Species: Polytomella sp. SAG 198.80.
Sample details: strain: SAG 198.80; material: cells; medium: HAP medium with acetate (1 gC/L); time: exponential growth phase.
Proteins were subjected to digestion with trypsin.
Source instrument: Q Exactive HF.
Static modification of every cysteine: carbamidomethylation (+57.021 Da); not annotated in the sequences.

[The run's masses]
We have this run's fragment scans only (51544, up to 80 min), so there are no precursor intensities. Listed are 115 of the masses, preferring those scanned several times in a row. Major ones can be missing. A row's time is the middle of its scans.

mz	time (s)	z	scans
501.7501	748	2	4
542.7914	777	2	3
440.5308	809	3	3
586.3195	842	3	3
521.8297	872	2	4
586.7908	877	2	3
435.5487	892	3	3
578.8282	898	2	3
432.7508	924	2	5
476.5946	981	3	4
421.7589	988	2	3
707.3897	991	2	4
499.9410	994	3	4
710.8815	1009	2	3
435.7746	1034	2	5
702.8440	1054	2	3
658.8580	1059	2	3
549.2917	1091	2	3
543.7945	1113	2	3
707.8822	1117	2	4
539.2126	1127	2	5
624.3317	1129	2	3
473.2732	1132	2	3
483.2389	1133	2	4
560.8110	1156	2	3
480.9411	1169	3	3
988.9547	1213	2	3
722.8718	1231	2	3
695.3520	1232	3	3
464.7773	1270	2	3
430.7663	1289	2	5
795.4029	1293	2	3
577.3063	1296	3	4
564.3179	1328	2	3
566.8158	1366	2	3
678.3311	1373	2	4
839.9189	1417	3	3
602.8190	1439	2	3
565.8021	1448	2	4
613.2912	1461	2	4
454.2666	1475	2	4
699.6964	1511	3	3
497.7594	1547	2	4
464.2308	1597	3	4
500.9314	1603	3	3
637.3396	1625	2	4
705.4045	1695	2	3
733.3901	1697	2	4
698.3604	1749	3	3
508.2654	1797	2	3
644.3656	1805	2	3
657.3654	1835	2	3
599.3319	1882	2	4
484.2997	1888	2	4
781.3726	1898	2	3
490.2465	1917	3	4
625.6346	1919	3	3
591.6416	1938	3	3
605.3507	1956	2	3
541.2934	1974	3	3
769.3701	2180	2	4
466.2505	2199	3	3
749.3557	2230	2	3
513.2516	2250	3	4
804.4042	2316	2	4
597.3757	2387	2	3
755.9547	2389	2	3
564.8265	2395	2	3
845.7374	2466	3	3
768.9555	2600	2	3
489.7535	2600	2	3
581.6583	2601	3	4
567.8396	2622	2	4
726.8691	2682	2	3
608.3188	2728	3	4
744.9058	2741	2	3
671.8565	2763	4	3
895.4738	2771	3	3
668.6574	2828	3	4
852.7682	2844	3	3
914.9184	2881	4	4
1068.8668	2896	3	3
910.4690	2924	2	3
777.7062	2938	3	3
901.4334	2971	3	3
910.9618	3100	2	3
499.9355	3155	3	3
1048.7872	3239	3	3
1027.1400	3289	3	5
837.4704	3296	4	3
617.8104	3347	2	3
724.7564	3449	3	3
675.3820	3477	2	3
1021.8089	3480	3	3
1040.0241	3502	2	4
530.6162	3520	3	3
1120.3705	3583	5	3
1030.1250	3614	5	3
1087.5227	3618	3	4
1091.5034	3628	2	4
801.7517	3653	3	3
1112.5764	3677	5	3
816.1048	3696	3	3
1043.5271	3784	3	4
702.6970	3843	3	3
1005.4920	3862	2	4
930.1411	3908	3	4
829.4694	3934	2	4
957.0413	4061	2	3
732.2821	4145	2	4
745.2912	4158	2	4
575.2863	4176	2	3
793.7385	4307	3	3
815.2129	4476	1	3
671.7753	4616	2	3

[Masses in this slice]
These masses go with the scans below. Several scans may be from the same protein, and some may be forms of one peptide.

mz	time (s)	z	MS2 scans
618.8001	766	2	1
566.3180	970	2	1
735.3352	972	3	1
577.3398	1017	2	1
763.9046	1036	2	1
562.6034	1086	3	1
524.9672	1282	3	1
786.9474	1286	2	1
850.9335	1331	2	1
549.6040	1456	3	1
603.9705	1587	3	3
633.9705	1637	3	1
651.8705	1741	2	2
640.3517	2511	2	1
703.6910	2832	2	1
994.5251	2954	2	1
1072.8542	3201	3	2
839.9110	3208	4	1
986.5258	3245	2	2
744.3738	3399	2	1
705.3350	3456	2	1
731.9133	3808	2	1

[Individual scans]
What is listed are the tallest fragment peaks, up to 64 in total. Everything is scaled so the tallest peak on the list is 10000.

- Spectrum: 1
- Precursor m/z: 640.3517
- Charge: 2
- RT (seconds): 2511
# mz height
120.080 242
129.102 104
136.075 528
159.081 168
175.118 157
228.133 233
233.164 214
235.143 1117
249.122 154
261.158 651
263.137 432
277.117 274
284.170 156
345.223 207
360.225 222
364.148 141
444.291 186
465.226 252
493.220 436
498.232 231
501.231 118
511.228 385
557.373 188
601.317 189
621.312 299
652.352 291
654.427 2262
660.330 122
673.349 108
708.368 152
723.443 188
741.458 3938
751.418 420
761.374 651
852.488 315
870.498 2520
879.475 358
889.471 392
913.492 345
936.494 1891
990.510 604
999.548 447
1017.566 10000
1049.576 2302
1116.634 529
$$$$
Fragment annotation: 175.12 (y1); 345.22 (y3); 444.29 (y4); 557.37 (y5); 654.43 (y6); 741.46 (y7); 870.50 (y8); 1017.57 (y9); 1116.63 (y10); 263.14 (b2); 723.44 (y7-H2O); 852.49 (y8-H2O); 999.55 (y9-H2O); 235.14 (a2); 249.12 (internal-FE-CO); 277.12 (internal-FE); 364.15 (internal-FES); 120.08 (immonium F); 136.08 (immonium Y)
Putative IDs: {"YVFESPLVIGR": "almost certain"}
Source protein: Proteasome subunit alpha type (PPAR00522_LOCUS9198, A0A7S0V2Z9, Polytomella parva)

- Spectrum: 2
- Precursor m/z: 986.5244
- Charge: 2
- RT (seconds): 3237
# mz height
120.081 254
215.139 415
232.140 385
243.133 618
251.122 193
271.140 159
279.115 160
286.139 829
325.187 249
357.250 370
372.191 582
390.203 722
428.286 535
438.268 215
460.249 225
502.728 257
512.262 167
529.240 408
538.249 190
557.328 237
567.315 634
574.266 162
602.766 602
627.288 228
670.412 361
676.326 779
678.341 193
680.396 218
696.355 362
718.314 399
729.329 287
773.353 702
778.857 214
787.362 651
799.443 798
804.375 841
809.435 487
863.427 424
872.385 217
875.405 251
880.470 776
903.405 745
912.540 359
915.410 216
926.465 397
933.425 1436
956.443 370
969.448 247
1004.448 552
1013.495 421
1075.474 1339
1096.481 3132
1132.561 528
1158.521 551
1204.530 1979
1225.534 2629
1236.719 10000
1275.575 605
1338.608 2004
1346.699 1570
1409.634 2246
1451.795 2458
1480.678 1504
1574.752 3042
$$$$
Fragment annotation: 357.25 (y3); 428.29 (y4); 557.33 (y5); 670.41 (y6); 912.54 (y8); 1236.72 (y11); 1451.80 (y13); 243.13 (b2); 390.20 (b3); 372.19 (b3-H2O); 215.14 (a2); 325.19 (internal-PNL); 438.27 (internal-PNLL); 567.32 (internal-PNLLE); 680.40 (internal-PNLLEL); 120.08 (immonium F)
Putative IDs: {"EIFMSQPNLLELEAPIK": "almost certain"}
Source protein: Serine/threonine-protein phosphatase (PPAR00522_LOCUS22106, A0A7S0VX43, Polytomella parva)

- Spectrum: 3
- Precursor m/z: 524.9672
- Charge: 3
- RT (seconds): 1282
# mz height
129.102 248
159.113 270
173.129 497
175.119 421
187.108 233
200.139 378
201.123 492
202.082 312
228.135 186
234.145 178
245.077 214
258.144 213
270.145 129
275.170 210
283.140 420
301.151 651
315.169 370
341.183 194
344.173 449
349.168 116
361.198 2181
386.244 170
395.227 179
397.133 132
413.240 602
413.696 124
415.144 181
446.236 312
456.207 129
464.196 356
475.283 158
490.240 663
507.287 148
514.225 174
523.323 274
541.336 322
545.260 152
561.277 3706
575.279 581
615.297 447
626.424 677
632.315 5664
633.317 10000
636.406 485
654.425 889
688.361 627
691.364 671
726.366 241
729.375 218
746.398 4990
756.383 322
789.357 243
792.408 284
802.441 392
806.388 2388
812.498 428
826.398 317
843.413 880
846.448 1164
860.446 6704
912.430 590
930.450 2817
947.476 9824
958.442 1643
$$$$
Fragment annotation: 275.17 (y2); 475.28 (y4); 691.36 (y6); 806.39 (y7); 541.34 (b5); 654.43 (b6); 129.10 (y1-H2O); 258.14 (y2-NH3); 789.36 (y7-NH3); 523.32 (b5-H2O); 636.41 (b6-H2O); 626.42 (a6)
Putative IDs: {"KLPTTLIDESTVQK": "highly likely"}
Source protein: Proteasome subunit alpha type (PPAR00522_LOCUS8797, A0A7S0UYQ3, Polytomella parva)

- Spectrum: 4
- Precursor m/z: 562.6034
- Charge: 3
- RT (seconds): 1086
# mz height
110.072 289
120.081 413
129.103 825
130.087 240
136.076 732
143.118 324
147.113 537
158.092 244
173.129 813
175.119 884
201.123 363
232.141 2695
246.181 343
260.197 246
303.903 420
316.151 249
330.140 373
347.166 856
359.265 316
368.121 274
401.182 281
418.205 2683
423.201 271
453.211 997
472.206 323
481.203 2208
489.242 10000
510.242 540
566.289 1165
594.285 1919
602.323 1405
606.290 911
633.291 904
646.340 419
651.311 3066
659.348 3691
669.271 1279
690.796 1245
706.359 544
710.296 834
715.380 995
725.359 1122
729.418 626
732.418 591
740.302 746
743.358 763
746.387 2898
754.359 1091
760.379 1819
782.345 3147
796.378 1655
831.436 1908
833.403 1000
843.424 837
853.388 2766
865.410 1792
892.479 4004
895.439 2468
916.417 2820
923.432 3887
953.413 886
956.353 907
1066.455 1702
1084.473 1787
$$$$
Fragment annotation: 175.12 (y1); 232.14 (y2); 347.17 (y3); 418.21 (y4); 489.24 (y5); 602.32 (y6); 659.35 (y7); 746.39 (y8); 481.20 (b4); 594.29 (b5); 651.31 (b6); 782.35 (b7); 853.39 (b8); 1084.47 (b11); 158.09 (y1-NH3); 330.14 (y3-NH3); 401.18 (y4-NH3); 1066.46 (b11-H2O); 201.12 (a2); 316.15 (a3); 453.21 (a4); 754.36 (a7); 368.12 (internal-DDH); 423.20 (internal-DHIG); 110.07 (immonium H)
Putative IDs: {"LDDHIGMASSGIAADGR": "almost certain"}
Source protein: Proteasome subunit alpha type (PPAR00522_LOCUS9198, A0A7S0V2Z9, Polytomella parva)

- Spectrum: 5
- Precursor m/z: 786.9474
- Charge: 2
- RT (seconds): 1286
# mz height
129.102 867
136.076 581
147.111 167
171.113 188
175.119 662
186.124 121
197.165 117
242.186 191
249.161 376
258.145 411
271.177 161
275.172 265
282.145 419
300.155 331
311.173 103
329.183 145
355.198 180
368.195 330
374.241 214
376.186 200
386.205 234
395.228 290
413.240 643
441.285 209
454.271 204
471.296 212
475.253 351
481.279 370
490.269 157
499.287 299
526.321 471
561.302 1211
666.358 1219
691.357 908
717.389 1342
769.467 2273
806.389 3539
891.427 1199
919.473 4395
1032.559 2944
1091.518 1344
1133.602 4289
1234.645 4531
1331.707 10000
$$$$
Same neutral mass as scan 3, in a different charge state and at about the same time. Shared peaks include that scan's y2, y6 and y7.
Fragment annotation: 147.11 (y1); 275.17 (y2); 374.24 (y3); 691.36 (y6); 806.39 (y7); 919.47 (y8); 1032.56 (y9); 1133.60 (y10); 1234.65 (y11); 1331.71 (y12); 666.36 (y12 2+); 242.19 (b2); 129.10 (y1-H2O); 258.15 (y2-NH3); 282.15 (internal-PTT-H2O); 300.16 (internal-PTT); 311.17 (internal-TVQ-H2O); 329.18 (internal-TVQ); 413.24 (internal-LPTT); 526.32 (internal-PTTLI)
Putative IDs: {"KLPTTLIDESTVQK": "almost certain"}
Source protein: Proteasome subunit alpha type (PPAR00522_LOCUS8797, A0A7S0UYQ3, Polytomella parva)

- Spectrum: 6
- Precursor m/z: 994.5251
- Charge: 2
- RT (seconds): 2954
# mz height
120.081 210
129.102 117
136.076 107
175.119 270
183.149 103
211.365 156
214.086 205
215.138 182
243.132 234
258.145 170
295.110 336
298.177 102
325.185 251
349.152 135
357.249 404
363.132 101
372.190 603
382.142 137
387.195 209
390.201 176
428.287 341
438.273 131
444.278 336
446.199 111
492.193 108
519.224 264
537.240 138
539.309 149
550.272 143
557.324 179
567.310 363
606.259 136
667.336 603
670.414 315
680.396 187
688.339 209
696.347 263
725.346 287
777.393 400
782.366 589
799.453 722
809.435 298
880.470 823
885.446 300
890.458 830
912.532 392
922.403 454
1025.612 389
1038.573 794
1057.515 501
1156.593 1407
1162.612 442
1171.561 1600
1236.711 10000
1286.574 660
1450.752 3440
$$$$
Against scan 2, the neutral mass is about 16.00 Da heavier. Shared peaks include scan 2's b2, b3, y3, y4, y5, y6, y8 and y11.
Fragment annotation: 357.25 (y3); 428.29 (y4); 557.32 (y5); 670.41 (y6); 799.45 (y7); 912.53 (y8); 1025.61 (y9); 1236.71 (y11); 243.13 (b2); 390.20 (b3); 537.24 (b4); 129.10 (y1-H2O); 539.31 (y5-H2O); 372.19 (b3-H2O); 519.22 (b4-H2O); 606.26 (b5-H2O); 1171.56 (b10-H2O); 215.14 (a2); 295.11 (internal-FM(+15.99)); 325.19 (internal-PNL); 363.13 (internal-M(+15.99)SQ); 382.14 (internal-FM(+15.99)S); 438.27 (internal-PNLL); 567.31 (internal-PNLLE); 680.40 (internal-PNLLEL); 120.08 (immonium F)
Putative IDs: {"EIFM(+15.99)SQPNLLELEAPIK": "almost certain"}
Source protein: Serine/threonine-protein phosphatase (PPAR00522_LOCUS22106, A0A7S0VX43, Polytomella parva)

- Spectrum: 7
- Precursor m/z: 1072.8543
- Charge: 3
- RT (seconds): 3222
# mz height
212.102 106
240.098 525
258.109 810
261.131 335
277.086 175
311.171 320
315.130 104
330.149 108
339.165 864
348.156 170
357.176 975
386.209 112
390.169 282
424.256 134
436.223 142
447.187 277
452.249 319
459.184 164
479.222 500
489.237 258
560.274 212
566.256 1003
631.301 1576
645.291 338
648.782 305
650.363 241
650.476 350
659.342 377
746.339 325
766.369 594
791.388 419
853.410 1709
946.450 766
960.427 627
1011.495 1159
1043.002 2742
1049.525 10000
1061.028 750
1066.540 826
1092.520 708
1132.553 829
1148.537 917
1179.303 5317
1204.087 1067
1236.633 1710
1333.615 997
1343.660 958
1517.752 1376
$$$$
Fragment annotation: -
Putative IDs: unidentified

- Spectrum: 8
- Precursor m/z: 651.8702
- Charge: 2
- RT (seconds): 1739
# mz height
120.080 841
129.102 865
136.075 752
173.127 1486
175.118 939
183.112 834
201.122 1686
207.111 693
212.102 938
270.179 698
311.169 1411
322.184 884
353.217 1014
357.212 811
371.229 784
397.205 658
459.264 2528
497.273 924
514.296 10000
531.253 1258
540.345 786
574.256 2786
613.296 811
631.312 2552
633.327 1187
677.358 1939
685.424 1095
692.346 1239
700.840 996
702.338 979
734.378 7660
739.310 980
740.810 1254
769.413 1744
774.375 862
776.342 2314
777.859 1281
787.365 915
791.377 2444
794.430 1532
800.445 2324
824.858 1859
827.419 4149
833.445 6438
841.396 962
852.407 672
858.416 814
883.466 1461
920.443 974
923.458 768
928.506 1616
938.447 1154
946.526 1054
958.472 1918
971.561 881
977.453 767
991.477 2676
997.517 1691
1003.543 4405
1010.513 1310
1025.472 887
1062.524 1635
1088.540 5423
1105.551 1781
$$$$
Fragment annotation: 514.30 (y5); 677.36 (y6); 734.38 (y7); 833.45 (y8); 946.53 (y9); 1003.54 (y10); 201.12 (b2); 357.21 (b4); 129.10 (y1-H2O); 497.27 (y5-NH3); 183.11 (b2-H2O); 173.13 (a2); 270.18 (internal-VGL); 311.17 (internal-PNV); 371.23 (internal-TVGL); 136.08 (immonium Y)
Putative IDs: {"VTVGLVGYPNVGK": "almost certain"}
Source protein: G domain-containing protein (PPAR00522_LOCUS21345, A0A7S0YSZ5, Polytomella parva)

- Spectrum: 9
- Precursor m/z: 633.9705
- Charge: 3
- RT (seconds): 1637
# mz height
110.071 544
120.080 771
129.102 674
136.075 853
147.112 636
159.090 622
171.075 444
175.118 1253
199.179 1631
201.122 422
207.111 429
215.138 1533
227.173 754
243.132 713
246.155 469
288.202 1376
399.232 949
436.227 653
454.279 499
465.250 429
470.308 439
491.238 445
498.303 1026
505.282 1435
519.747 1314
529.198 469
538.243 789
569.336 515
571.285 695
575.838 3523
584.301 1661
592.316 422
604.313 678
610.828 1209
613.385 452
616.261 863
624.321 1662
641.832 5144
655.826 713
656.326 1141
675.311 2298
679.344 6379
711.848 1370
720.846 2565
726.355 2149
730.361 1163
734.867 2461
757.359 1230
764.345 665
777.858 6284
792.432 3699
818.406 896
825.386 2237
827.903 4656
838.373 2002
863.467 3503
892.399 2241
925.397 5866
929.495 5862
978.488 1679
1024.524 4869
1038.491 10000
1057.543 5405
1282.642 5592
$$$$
Fragment annotation: 175.12 (y1); 436.23 (y3); 592.32 (y5); 679.34 (y6); 792.43 (y7); 929.50 (y8); 465.25 (y8 2+); 1057.54 (y9); 1282.64 (y11); 641.83 (y11 2+); 734.87 (y12 2+); 584.30 (y10-H2O 2+); 726.36 (y12-NH3 2+); 171.08 (b2-H2O); 604.31 (internal-PQQHI); 110.07 (immonium H); 120.08 (immonium F); 159.09 (immonium W)
Putative IDs: {"TSAGDWPQQHISGVFNR": "almost certain"}
Source protein: Squalene cyclase C-terminal domain-containing protein (PPAR00522_LOCUS6557, A0A7S0URT6, Polytomella parva)

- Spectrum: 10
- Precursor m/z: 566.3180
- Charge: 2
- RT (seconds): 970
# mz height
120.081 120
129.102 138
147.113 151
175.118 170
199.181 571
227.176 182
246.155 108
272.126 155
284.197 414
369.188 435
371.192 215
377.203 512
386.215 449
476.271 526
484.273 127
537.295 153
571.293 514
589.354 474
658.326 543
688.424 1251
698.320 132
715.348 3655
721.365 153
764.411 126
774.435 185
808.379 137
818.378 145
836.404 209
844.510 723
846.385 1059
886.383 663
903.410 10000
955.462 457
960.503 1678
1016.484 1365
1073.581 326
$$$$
Fragment annotation: 147.11 (y1); 377.20 (y3); 476.27 (y4); 589.35 (y5); 688.42 (y6); 844.51 (y8); 129.10 (y1-H2O)
Putative IDs: {"ATDGVVIVTEK": "highly likely"}
Source protein: Proteasome subunit alpha type (PPAR00522_LOCUS8797, A0A7S0UYQ3, Polytomella parva)

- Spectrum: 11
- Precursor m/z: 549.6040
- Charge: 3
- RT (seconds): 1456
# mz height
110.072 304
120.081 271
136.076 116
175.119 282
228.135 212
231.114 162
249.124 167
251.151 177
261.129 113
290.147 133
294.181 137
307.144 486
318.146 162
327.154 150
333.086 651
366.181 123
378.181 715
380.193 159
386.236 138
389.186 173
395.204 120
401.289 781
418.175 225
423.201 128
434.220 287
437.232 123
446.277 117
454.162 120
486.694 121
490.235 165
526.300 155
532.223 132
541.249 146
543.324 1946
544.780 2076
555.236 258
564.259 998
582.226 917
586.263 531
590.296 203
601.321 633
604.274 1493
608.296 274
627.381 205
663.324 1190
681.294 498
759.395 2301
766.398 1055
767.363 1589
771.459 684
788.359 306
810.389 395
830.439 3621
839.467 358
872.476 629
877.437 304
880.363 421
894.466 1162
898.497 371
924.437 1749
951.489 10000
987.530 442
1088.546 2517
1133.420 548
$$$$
Fragment annotation: 175.12 (y1); 401.29 (y3); 766.40 (y6); 894.47 (y7); 951.49 (y8); 1088.55 (y9); 544.78 (y9 2+); 601.32 (y10 2+); 767.36 (y13 2+); 877.44 (y7-NH3); 541.25 (b5-H2O); 251.15 (internal-IH); 333.09 (internal-CGD); 423.20 (internal-GDIH); 110.07 (immonium H); 136.08 (immonium Y)
Putative IDs: {"ICGDIHGQYSDLLR": "almost certain"}
Source protein: Serine/threonine-protein phosphatase (PPAR00522_LOCUS22106, A0A7S0VX43, Polytomella parva)

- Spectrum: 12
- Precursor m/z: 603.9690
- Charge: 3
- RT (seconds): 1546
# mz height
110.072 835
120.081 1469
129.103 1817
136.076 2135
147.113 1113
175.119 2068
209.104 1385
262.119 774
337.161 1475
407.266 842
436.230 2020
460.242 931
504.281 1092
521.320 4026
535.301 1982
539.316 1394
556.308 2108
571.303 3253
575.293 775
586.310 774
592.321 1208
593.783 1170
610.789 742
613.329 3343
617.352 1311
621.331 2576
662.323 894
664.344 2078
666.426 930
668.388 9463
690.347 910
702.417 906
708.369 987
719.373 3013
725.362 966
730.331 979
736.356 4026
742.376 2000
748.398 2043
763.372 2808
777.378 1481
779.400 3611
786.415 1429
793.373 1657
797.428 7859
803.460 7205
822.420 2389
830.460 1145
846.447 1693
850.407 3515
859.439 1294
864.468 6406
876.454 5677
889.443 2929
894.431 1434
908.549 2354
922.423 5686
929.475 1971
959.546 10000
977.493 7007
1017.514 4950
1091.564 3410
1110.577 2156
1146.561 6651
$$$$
Fragment annotation: 175.12 (y1); 521.32 (y4); 668.39 (y5); 797.43 (y6); 1017.51 (y8); 1146.56 (y9); 209.10 (b2); 337.16 (b3); 436.23 (b4); 535.30 (b5); 664.34 (b6); 793.37 (b7); 850.41 (b8); 110.07 (immonium H); 120.08 (immonium F); 136.08 (immonium Y)
Putative IDs: {"AHQVVEEGYEFFAKR": "almost certain"}
Source protein: Serine/threonine-protein phosphatase (PPAR00522_LOCUS22106, A0A7S0VX43, Polytomella parva)

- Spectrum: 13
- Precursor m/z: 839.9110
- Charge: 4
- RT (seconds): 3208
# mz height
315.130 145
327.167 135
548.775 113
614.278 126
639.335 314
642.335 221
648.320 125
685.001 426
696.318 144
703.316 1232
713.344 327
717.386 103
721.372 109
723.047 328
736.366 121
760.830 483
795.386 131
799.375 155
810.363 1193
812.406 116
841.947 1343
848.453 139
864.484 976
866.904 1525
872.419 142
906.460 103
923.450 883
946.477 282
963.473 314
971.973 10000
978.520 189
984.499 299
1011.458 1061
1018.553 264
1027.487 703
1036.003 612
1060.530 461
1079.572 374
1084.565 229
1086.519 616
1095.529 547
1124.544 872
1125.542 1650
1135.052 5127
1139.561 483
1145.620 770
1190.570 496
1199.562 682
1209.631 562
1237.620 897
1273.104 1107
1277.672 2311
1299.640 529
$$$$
Fragment annotation: -
Putative IDs: no reliable match

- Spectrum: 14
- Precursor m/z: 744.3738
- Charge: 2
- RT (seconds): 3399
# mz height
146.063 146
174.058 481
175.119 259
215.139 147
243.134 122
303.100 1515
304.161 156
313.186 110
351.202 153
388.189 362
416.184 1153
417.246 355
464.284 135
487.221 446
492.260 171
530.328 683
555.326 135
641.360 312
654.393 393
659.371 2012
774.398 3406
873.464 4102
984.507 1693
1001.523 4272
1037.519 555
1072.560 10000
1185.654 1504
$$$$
Fragment annotation: 175.12 (y1); 304.16 (y2); 417.25 (y3); 530.33 (y4); 659.37 (y5); 774.40 (y6); 873.46 (y7); 1001.52 (y8); 1072.56 (y9); 1185.65 (y10); 174.06 (b1); 303.10 (b2); 416.18 (b3); 487.22 (b4); 641.36 (y5-H2O); 984.51 (y8-NH3); 492.26 (y8-H2O 2+); 146.06 (a1); 388.19 (a3); 215.14 (internal-EI-CO); 243.13 (internal-EI); 313.19 (internal-IAQ)
Putative IDs: {"(+42.01)-MEIAQVDEIIER": "almost certain"}
Source protein: Serine/threonine-protein phosphatase (PPAR00522_LOCUS22106, A0A7S0VX43, Polytomella parva)

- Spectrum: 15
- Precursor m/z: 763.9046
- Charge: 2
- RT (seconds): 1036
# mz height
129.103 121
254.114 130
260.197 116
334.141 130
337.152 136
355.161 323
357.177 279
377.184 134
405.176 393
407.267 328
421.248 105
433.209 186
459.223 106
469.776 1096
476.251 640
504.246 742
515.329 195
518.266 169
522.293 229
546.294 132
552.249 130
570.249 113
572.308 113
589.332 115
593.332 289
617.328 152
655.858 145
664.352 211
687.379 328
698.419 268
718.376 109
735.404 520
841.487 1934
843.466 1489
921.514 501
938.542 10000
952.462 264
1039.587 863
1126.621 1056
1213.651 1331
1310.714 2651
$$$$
Fragment annotation: 515.33 (y4); 841.49 (y8); 421.25 (y8 2+); 938.54 (y9); 469.78 (y9 2+); 1039.59 (y10); 1126.62 (y11); 1213.65 (y12); 1310.71 (y13); 655.86 (y13 2+); 921.51 (y9-NH3); 570.25 (b6-H2O)
Putative IDs: {"NTPSSTPPSAAQVLR with an M+1 precursor": "almost certain"}
Source protein: G domain-containing protein (PPAR00522_LOCUS21345, A0A7S0YSZ5, Polytomella parva)

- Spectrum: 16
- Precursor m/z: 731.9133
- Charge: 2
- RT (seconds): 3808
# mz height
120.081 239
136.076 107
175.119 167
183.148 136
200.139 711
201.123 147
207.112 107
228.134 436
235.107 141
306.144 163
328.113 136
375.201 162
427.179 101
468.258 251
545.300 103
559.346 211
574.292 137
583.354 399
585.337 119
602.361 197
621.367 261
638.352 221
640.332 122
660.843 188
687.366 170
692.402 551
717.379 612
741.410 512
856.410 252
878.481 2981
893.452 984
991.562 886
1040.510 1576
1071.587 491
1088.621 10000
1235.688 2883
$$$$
Fragment annotation: 175.12 (y1); 621.37 (y5); 692.40 (y6); 878.48 (y7); 991.56 (y8); 1088.62 (y9); 1235.69 (y10); 228.13 (b2); 375.20 (b3); 585.34 (b5); 1071.59 (y9-NH3); 200.14 (a2); 468.26 (internal-PIWA); 120.08 (immonium F); 136.08 (immonium Y)
Putative IDs: {"NIFPIWALGLYR": "almost certain"}
Source protein: Squalene cyclase C-terminal domain-containing protein (PPAR00522_LOCUS6557, A0A7S0URT6, Polytomella parva)

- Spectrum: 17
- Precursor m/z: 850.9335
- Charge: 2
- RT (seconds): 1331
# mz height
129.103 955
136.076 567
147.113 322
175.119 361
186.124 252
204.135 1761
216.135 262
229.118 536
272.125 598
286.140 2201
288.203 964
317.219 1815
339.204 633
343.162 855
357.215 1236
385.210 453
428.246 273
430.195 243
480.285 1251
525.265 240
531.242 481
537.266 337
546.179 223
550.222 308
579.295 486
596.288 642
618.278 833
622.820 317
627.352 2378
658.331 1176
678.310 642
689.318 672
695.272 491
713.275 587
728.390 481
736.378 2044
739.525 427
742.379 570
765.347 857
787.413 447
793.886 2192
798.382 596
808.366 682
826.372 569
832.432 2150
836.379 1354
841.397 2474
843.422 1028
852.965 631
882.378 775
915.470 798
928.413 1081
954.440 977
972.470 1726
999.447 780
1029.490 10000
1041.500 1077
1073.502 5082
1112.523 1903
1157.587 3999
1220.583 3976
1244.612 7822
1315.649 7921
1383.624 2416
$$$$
Fragment annotation: -
Putative IDs: not identified

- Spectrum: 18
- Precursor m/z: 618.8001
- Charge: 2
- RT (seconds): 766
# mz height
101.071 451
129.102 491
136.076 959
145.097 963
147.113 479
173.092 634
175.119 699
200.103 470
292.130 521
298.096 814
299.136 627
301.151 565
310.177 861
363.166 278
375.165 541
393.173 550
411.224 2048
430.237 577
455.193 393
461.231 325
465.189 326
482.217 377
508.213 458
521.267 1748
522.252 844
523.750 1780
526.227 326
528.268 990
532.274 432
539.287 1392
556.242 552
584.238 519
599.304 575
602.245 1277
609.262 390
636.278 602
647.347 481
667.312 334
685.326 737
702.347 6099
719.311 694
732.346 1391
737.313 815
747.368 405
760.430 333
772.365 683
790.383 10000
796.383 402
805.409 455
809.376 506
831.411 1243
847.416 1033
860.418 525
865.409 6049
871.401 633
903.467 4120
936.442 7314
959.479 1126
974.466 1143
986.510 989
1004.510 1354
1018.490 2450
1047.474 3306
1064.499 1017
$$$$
Fragment annotation: 147.11 (y1); 310.18 (y2); 411.22 (y3); 539.29 (y4); 702.35 (y5); 865.41 (y6); 936.44 (y7); 1064.50 (y8); 173.09 (b2); 301.15 (b3); 129.10 (y1-H2O); 521.27 (y4-H2O); 522.25 (y4-NH3); 685.33 (y5-NH3); 1047.47 (y8-NH3); 523.75 (y8-H2O 2+); 145.10 (a2); 200.10 (internal-AQ); 292.13 (internal-YQ); 363.17 (internal-QAY); 455.19 (internal-YYQ); 526.23 (internal-QAYY); 556.24 (internal-YYQT); 101.07 (immonium Q); 136.08 (immonium Y)
Putative IDs: {"TAQAYYQTYK": "almost certain"}
Source protein: Proteasome subunit alpha type (PPAR00522_LOCUS8797, A0A7S0UYQ3, Polytomella parva)

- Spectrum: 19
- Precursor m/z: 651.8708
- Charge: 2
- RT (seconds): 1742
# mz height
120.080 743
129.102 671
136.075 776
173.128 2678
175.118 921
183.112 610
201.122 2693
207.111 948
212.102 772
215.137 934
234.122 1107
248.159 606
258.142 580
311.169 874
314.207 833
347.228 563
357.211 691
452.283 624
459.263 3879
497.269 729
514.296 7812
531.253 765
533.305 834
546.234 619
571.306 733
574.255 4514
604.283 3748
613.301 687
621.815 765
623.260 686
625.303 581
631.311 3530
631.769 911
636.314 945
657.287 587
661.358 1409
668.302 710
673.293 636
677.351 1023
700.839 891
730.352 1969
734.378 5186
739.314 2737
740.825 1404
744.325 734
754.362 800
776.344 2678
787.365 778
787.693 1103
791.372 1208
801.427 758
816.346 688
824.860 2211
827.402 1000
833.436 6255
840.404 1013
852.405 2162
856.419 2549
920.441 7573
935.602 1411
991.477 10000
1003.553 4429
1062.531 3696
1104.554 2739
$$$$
The same precursor as scan 8 and at about the same time. Shared peaks include that scan's b2, b4, y5, y6, y7 and y10.
Fragment annotation: 514.30 (y5); 677.35 (y6); 734.38 (y7); 1003.55 (y10); 201.12 (b2); 357.21 (b4); 129.10 (y1-H2O); 497.27 (y5-NH3); 183.11 (b2-H2O); 452.28 (b5-H2O); 173.13 (a2); 258.14 (internal-TVG); 311.17 (internal-PNV); 136.08 (immonium Y)
Putative IDs: {"VTVGLVGYPNVGK": "almost certain"}
Source protein: G domain-containing protein (PPAR00522_LOCUS21345, A0A7S0YSZ5, Polytomella parva)
Likely interfering peptide: SLLASGDQWVTK, charge 2, m/z 652.84; its peaks: 248.16 (y2); 314.21 (b3); 347.23 (y3); 533.31 (y4); 920.44 (y8); 991.48 (y9)

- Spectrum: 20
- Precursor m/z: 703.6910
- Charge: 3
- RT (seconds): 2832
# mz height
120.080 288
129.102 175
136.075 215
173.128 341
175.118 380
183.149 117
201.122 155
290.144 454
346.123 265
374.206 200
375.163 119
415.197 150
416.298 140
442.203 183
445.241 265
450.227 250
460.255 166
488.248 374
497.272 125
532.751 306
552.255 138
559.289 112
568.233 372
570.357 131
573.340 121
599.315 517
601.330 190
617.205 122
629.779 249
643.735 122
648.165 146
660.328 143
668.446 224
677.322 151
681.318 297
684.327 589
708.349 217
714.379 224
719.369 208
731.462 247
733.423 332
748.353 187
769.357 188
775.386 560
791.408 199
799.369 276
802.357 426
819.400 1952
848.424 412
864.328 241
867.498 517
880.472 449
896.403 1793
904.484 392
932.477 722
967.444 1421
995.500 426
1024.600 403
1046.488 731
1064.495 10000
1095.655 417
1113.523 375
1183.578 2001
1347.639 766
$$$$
Fragment annotation: 175.12 (y1); 290.14 (y2); 568.23 (y4); 681.32 (y5); 896.40 (y7); 967.44 (y8); 1064.50 (y9); 532.75 (y9 2+); 374.21 (b3); 445.24 (b4); 599.32 (b6); 819.40 (b8); 932.48 (b9); 1046.49 (y9-H2O); 775.39 (y14-H2O 2+); 183.15 (a2); 791.41 (a8); 904.48 (a9); 375.16 (internal-PGYG); 488.25 (internal-PGYGL); 497.27 (internal-PASQL); 601.33 (internal-PGYGLI); 660.33 (internal-PASQLY); 136.08 (immonium Y)
Putative IDs: {"PIYAPGYGLIPASQLYDDR": "almost certain"}
Source protein: K Homology domain-containing protein (PPAR00522_LOCUS10057, A0A7S0UW84, Polytomella parva)

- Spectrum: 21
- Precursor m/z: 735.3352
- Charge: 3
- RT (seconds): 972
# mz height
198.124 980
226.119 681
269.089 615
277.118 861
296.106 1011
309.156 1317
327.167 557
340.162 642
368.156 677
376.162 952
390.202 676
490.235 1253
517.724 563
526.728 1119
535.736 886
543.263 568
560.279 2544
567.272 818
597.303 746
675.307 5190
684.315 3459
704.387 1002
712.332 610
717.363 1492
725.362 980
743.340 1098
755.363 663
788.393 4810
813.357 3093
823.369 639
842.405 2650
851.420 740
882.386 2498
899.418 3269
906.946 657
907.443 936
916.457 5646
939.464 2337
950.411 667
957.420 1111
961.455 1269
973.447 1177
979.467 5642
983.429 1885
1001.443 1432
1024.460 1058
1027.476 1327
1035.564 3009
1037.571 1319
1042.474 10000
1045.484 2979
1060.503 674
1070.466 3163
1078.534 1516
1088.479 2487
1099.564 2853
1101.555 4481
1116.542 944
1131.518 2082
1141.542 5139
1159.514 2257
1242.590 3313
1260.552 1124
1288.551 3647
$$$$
Fragment annotation: 560.28 (y4); 675.31 (y5); 788.39 (y6); 916.46 (y7); 1045.48 (y8); 1116.54 (y9); 1024.46 (y17 2+); 684.32 (b5); 813.36 (b6); 1001.44 (b8); 1088.48 (b9); 1159.51 (b10); 1288.55 (b11); 543.26 (y4-NH3); 899.42 (y7-NH3); 1027.48 (y8-H2O); 882.39 (b7-H2O); 983.43 (b8-H2O); 1070.47 (b9-H2O); 535.74 (b9-H2O 2+); 973.45 (a8); 1131.52 (a10); 1260.55 (a11)
Putative IDs: {"RPEWDESTSAEQLDQQER": "almost certain"}
Source protein: G domain-containing protein (PPAR00522_LOCUS21345, A0A7S0YSZ5, Polytomella parva)

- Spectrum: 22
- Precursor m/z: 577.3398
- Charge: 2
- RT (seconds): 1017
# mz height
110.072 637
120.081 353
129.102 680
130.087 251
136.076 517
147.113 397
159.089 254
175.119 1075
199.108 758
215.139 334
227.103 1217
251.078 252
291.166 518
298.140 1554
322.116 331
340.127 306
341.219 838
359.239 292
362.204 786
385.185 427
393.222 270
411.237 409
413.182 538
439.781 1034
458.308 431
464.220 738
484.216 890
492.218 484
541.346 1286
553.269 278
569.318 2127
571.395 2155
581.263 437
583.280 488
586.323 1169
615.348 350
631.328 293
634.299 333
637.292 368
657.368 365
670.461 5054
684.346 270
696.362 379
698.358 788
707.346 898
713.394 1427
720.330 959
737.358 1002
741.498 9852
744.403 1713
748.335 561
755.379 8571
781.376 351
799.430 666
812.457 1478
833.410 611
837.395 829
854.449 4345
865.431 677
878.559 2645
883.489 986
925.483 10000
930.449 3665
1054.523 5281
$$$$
Fragment annotation: 175.12 (y1); 359.24 (y3); 458.31 (y4); 571.40 (y5); 670.46 (y6); 741.50 (y7); 878.56 (y8); 439.78 (y8 2+); 413.18 (b4); 484.22 (b5); 583.28 (b6); 696.36 (b7); 385.19 (a4); 110.07 (immonium H)
Putative IDs: {"SSTHAVLVALR": "almost certain"}
Source protein: Proteasome subunit alpha type (PPAR00522_LOCUS9198, A0A7S0V2Z9, Polytomella parva)

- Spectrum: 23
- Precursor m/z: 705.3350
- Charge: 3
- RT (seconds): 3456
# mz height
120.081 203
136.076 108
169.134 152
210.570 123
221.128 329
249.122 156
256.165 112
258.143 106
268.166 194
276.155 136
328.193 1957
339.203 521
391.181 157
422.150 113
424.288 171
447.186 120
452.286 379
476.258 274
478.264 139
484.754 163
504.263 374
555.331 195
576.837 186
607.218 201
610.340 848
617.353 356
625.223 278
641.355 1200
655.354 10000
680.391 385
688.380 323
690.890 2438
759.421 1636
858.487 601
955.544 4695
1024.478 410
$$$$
Fragment annotation: 276.16 (y2); 391.18 (y3); 504.26 (y4); 617.35 (y5); 688.38 (y6); 759.42 (y7); 858.49 (y8); 955.54 (y9); 249.12 (b2); 625.22 (b5); 258.14 (y2-H2O); 447.19 (b4-H2O); 607.22 (b5-H2O); 221.13 (a2); 256.17 (internal-AAL); 268.17 (internal-PVA); 339.20 (internal-PVAA); 422.15 (internal-CFN); 452.29 (internal-PVAAL); 120.08 (immonium F)
Putative IDs: {"TFTDCFNCLPVAALIDEK": "almost certain"}
Source protein: Serine/threonine-protein phosphatase (PPAR00522_LOCUS22106, A0A7S0VX43, Polytomella parva)

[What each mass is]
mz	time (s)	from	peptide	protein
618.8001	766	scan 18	TAQAYYQTYK	Proteasome subunit alpha type (A0A7S0UYQ3)
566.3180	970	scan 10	ATDGVVIVTEK	Proteasome subunit alpha type (A0A7S0UYQ3)
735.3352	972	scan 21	RPEWDESTSAEQLDQQER	G domain-containing protein (A0A7S0YSZ5)
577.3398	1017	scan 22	SSTHAVLVALR	Proteasome subunit alpha type (A0A7S0V2Z9)
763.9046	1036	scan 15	NTPSSTPPSAAQVLR with an M+1 precursor	G domain-containing protein (A0A7S0YSZ5)
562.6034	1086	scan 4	LDDHIGMASSGIAADGR	Proteasome subunit alpha type (A0A7S0V2Z9)
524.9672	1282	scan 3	KLPTTLIDESTVQK	Proteasome subunit alpha type (A0A7S0UYQ3)
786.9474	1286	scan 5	KLPTTLIDESTVQK	Proteasome subunit alpha type (A0A7S0UYQ3)
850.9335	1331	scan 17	no label	-
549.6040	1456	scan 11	ICGDIHGQYSDLLR	Serine/threonine-protein phosphatase (A0A7S0VX43)
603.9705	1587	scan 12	AHQVVEEGYEFFAKR	Serine/threonine-protein phosphatase (A0A7S0VX43)
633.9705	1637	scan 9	TSAGDWPQQHISGVFNR	Squalene cyclase C-terminal domain-containing protein (A0A7S0URT6)
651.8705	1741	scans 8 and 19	VTVGLVGYPNVGK	G domain-containing protein (A0A7S0YSZ5)
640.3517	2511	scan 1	YVFESPLVIGR	Proteasome subunit alpha type (A0A7S0V2Z9)
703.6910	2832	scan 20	PIYAPGYGLIPASQLYDDR	K Homology domain-containing protein (A0A7S0UW84)
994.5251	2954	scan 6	EIFM(+15.99)SQPNLLELEAPIK	Serine/threonine-protein phosphatase (A0A7S0VX43)
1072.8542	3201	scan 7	no label	-
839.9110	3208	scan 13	no label	-
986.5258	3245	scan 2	EIFMSQPNLLELEAPIK	Serine/threonine-protein phosphatase (A0A7S0VX43)
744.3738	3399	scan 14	(+42.01)-MEIAQVDEIIER	Serine/threonine-protein phosphatase (A0A7S0VX43)
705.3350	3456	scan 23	TFTDCFNCLPVAALIDEK	Serine/threonine-protein phosphatase (A0A7S0VX43)
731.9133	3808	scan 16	NIFPIWALGLYR	Squalene cyclase C-terminal domain-containing protein (A0A7S0URT6)

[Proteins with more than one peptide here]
- Scans 1, 4 and 22: 3 peptides of Proteasome subunit alpha type (PPAR00522_LOCUS9198, A0A7S0V2Z9, Polytomella parva). These scans cover residues 40-50, 66-82 and 97-107 of its 143 residues.
- Scans 2, 6, 11, 12, 14 and 23: 5 peptides of Serine/threonine-protein phosphatase (PPAR00522_LOCUS22106, A0A7S0VX43, Polytomella parva). These scans cover residues 1-12, 41-71, 148-165 and 244-258 of its 304 residues.
- Scans 3, 5, 10 and 18: 3 peptides of Proteasome subunit alpha type (PPAR00522_LOCUS8797, A0A7S0UYQ3, Polytomella parva). These scans cover residues 40-64 and 93-102 of its 235 residues.
- Scans 8, 15, 19 and 21: 3 peptides of G domain-containing protein (PPAR00522_LOCUS21345, A0A7S0YSZ5, Polytomella parva). These scans cover residues 119-136, 483-495 and 592-606 of its 677 residues.
- Scans 9 and 16: 2 peptides of Squalene cyclase C-terminal domain-containing protein (PPAR00522_LOCUS6557, A0A7S0URT6, Polytomella parva). These scans cover residues 328-344 and 355-366 of its 375 residues.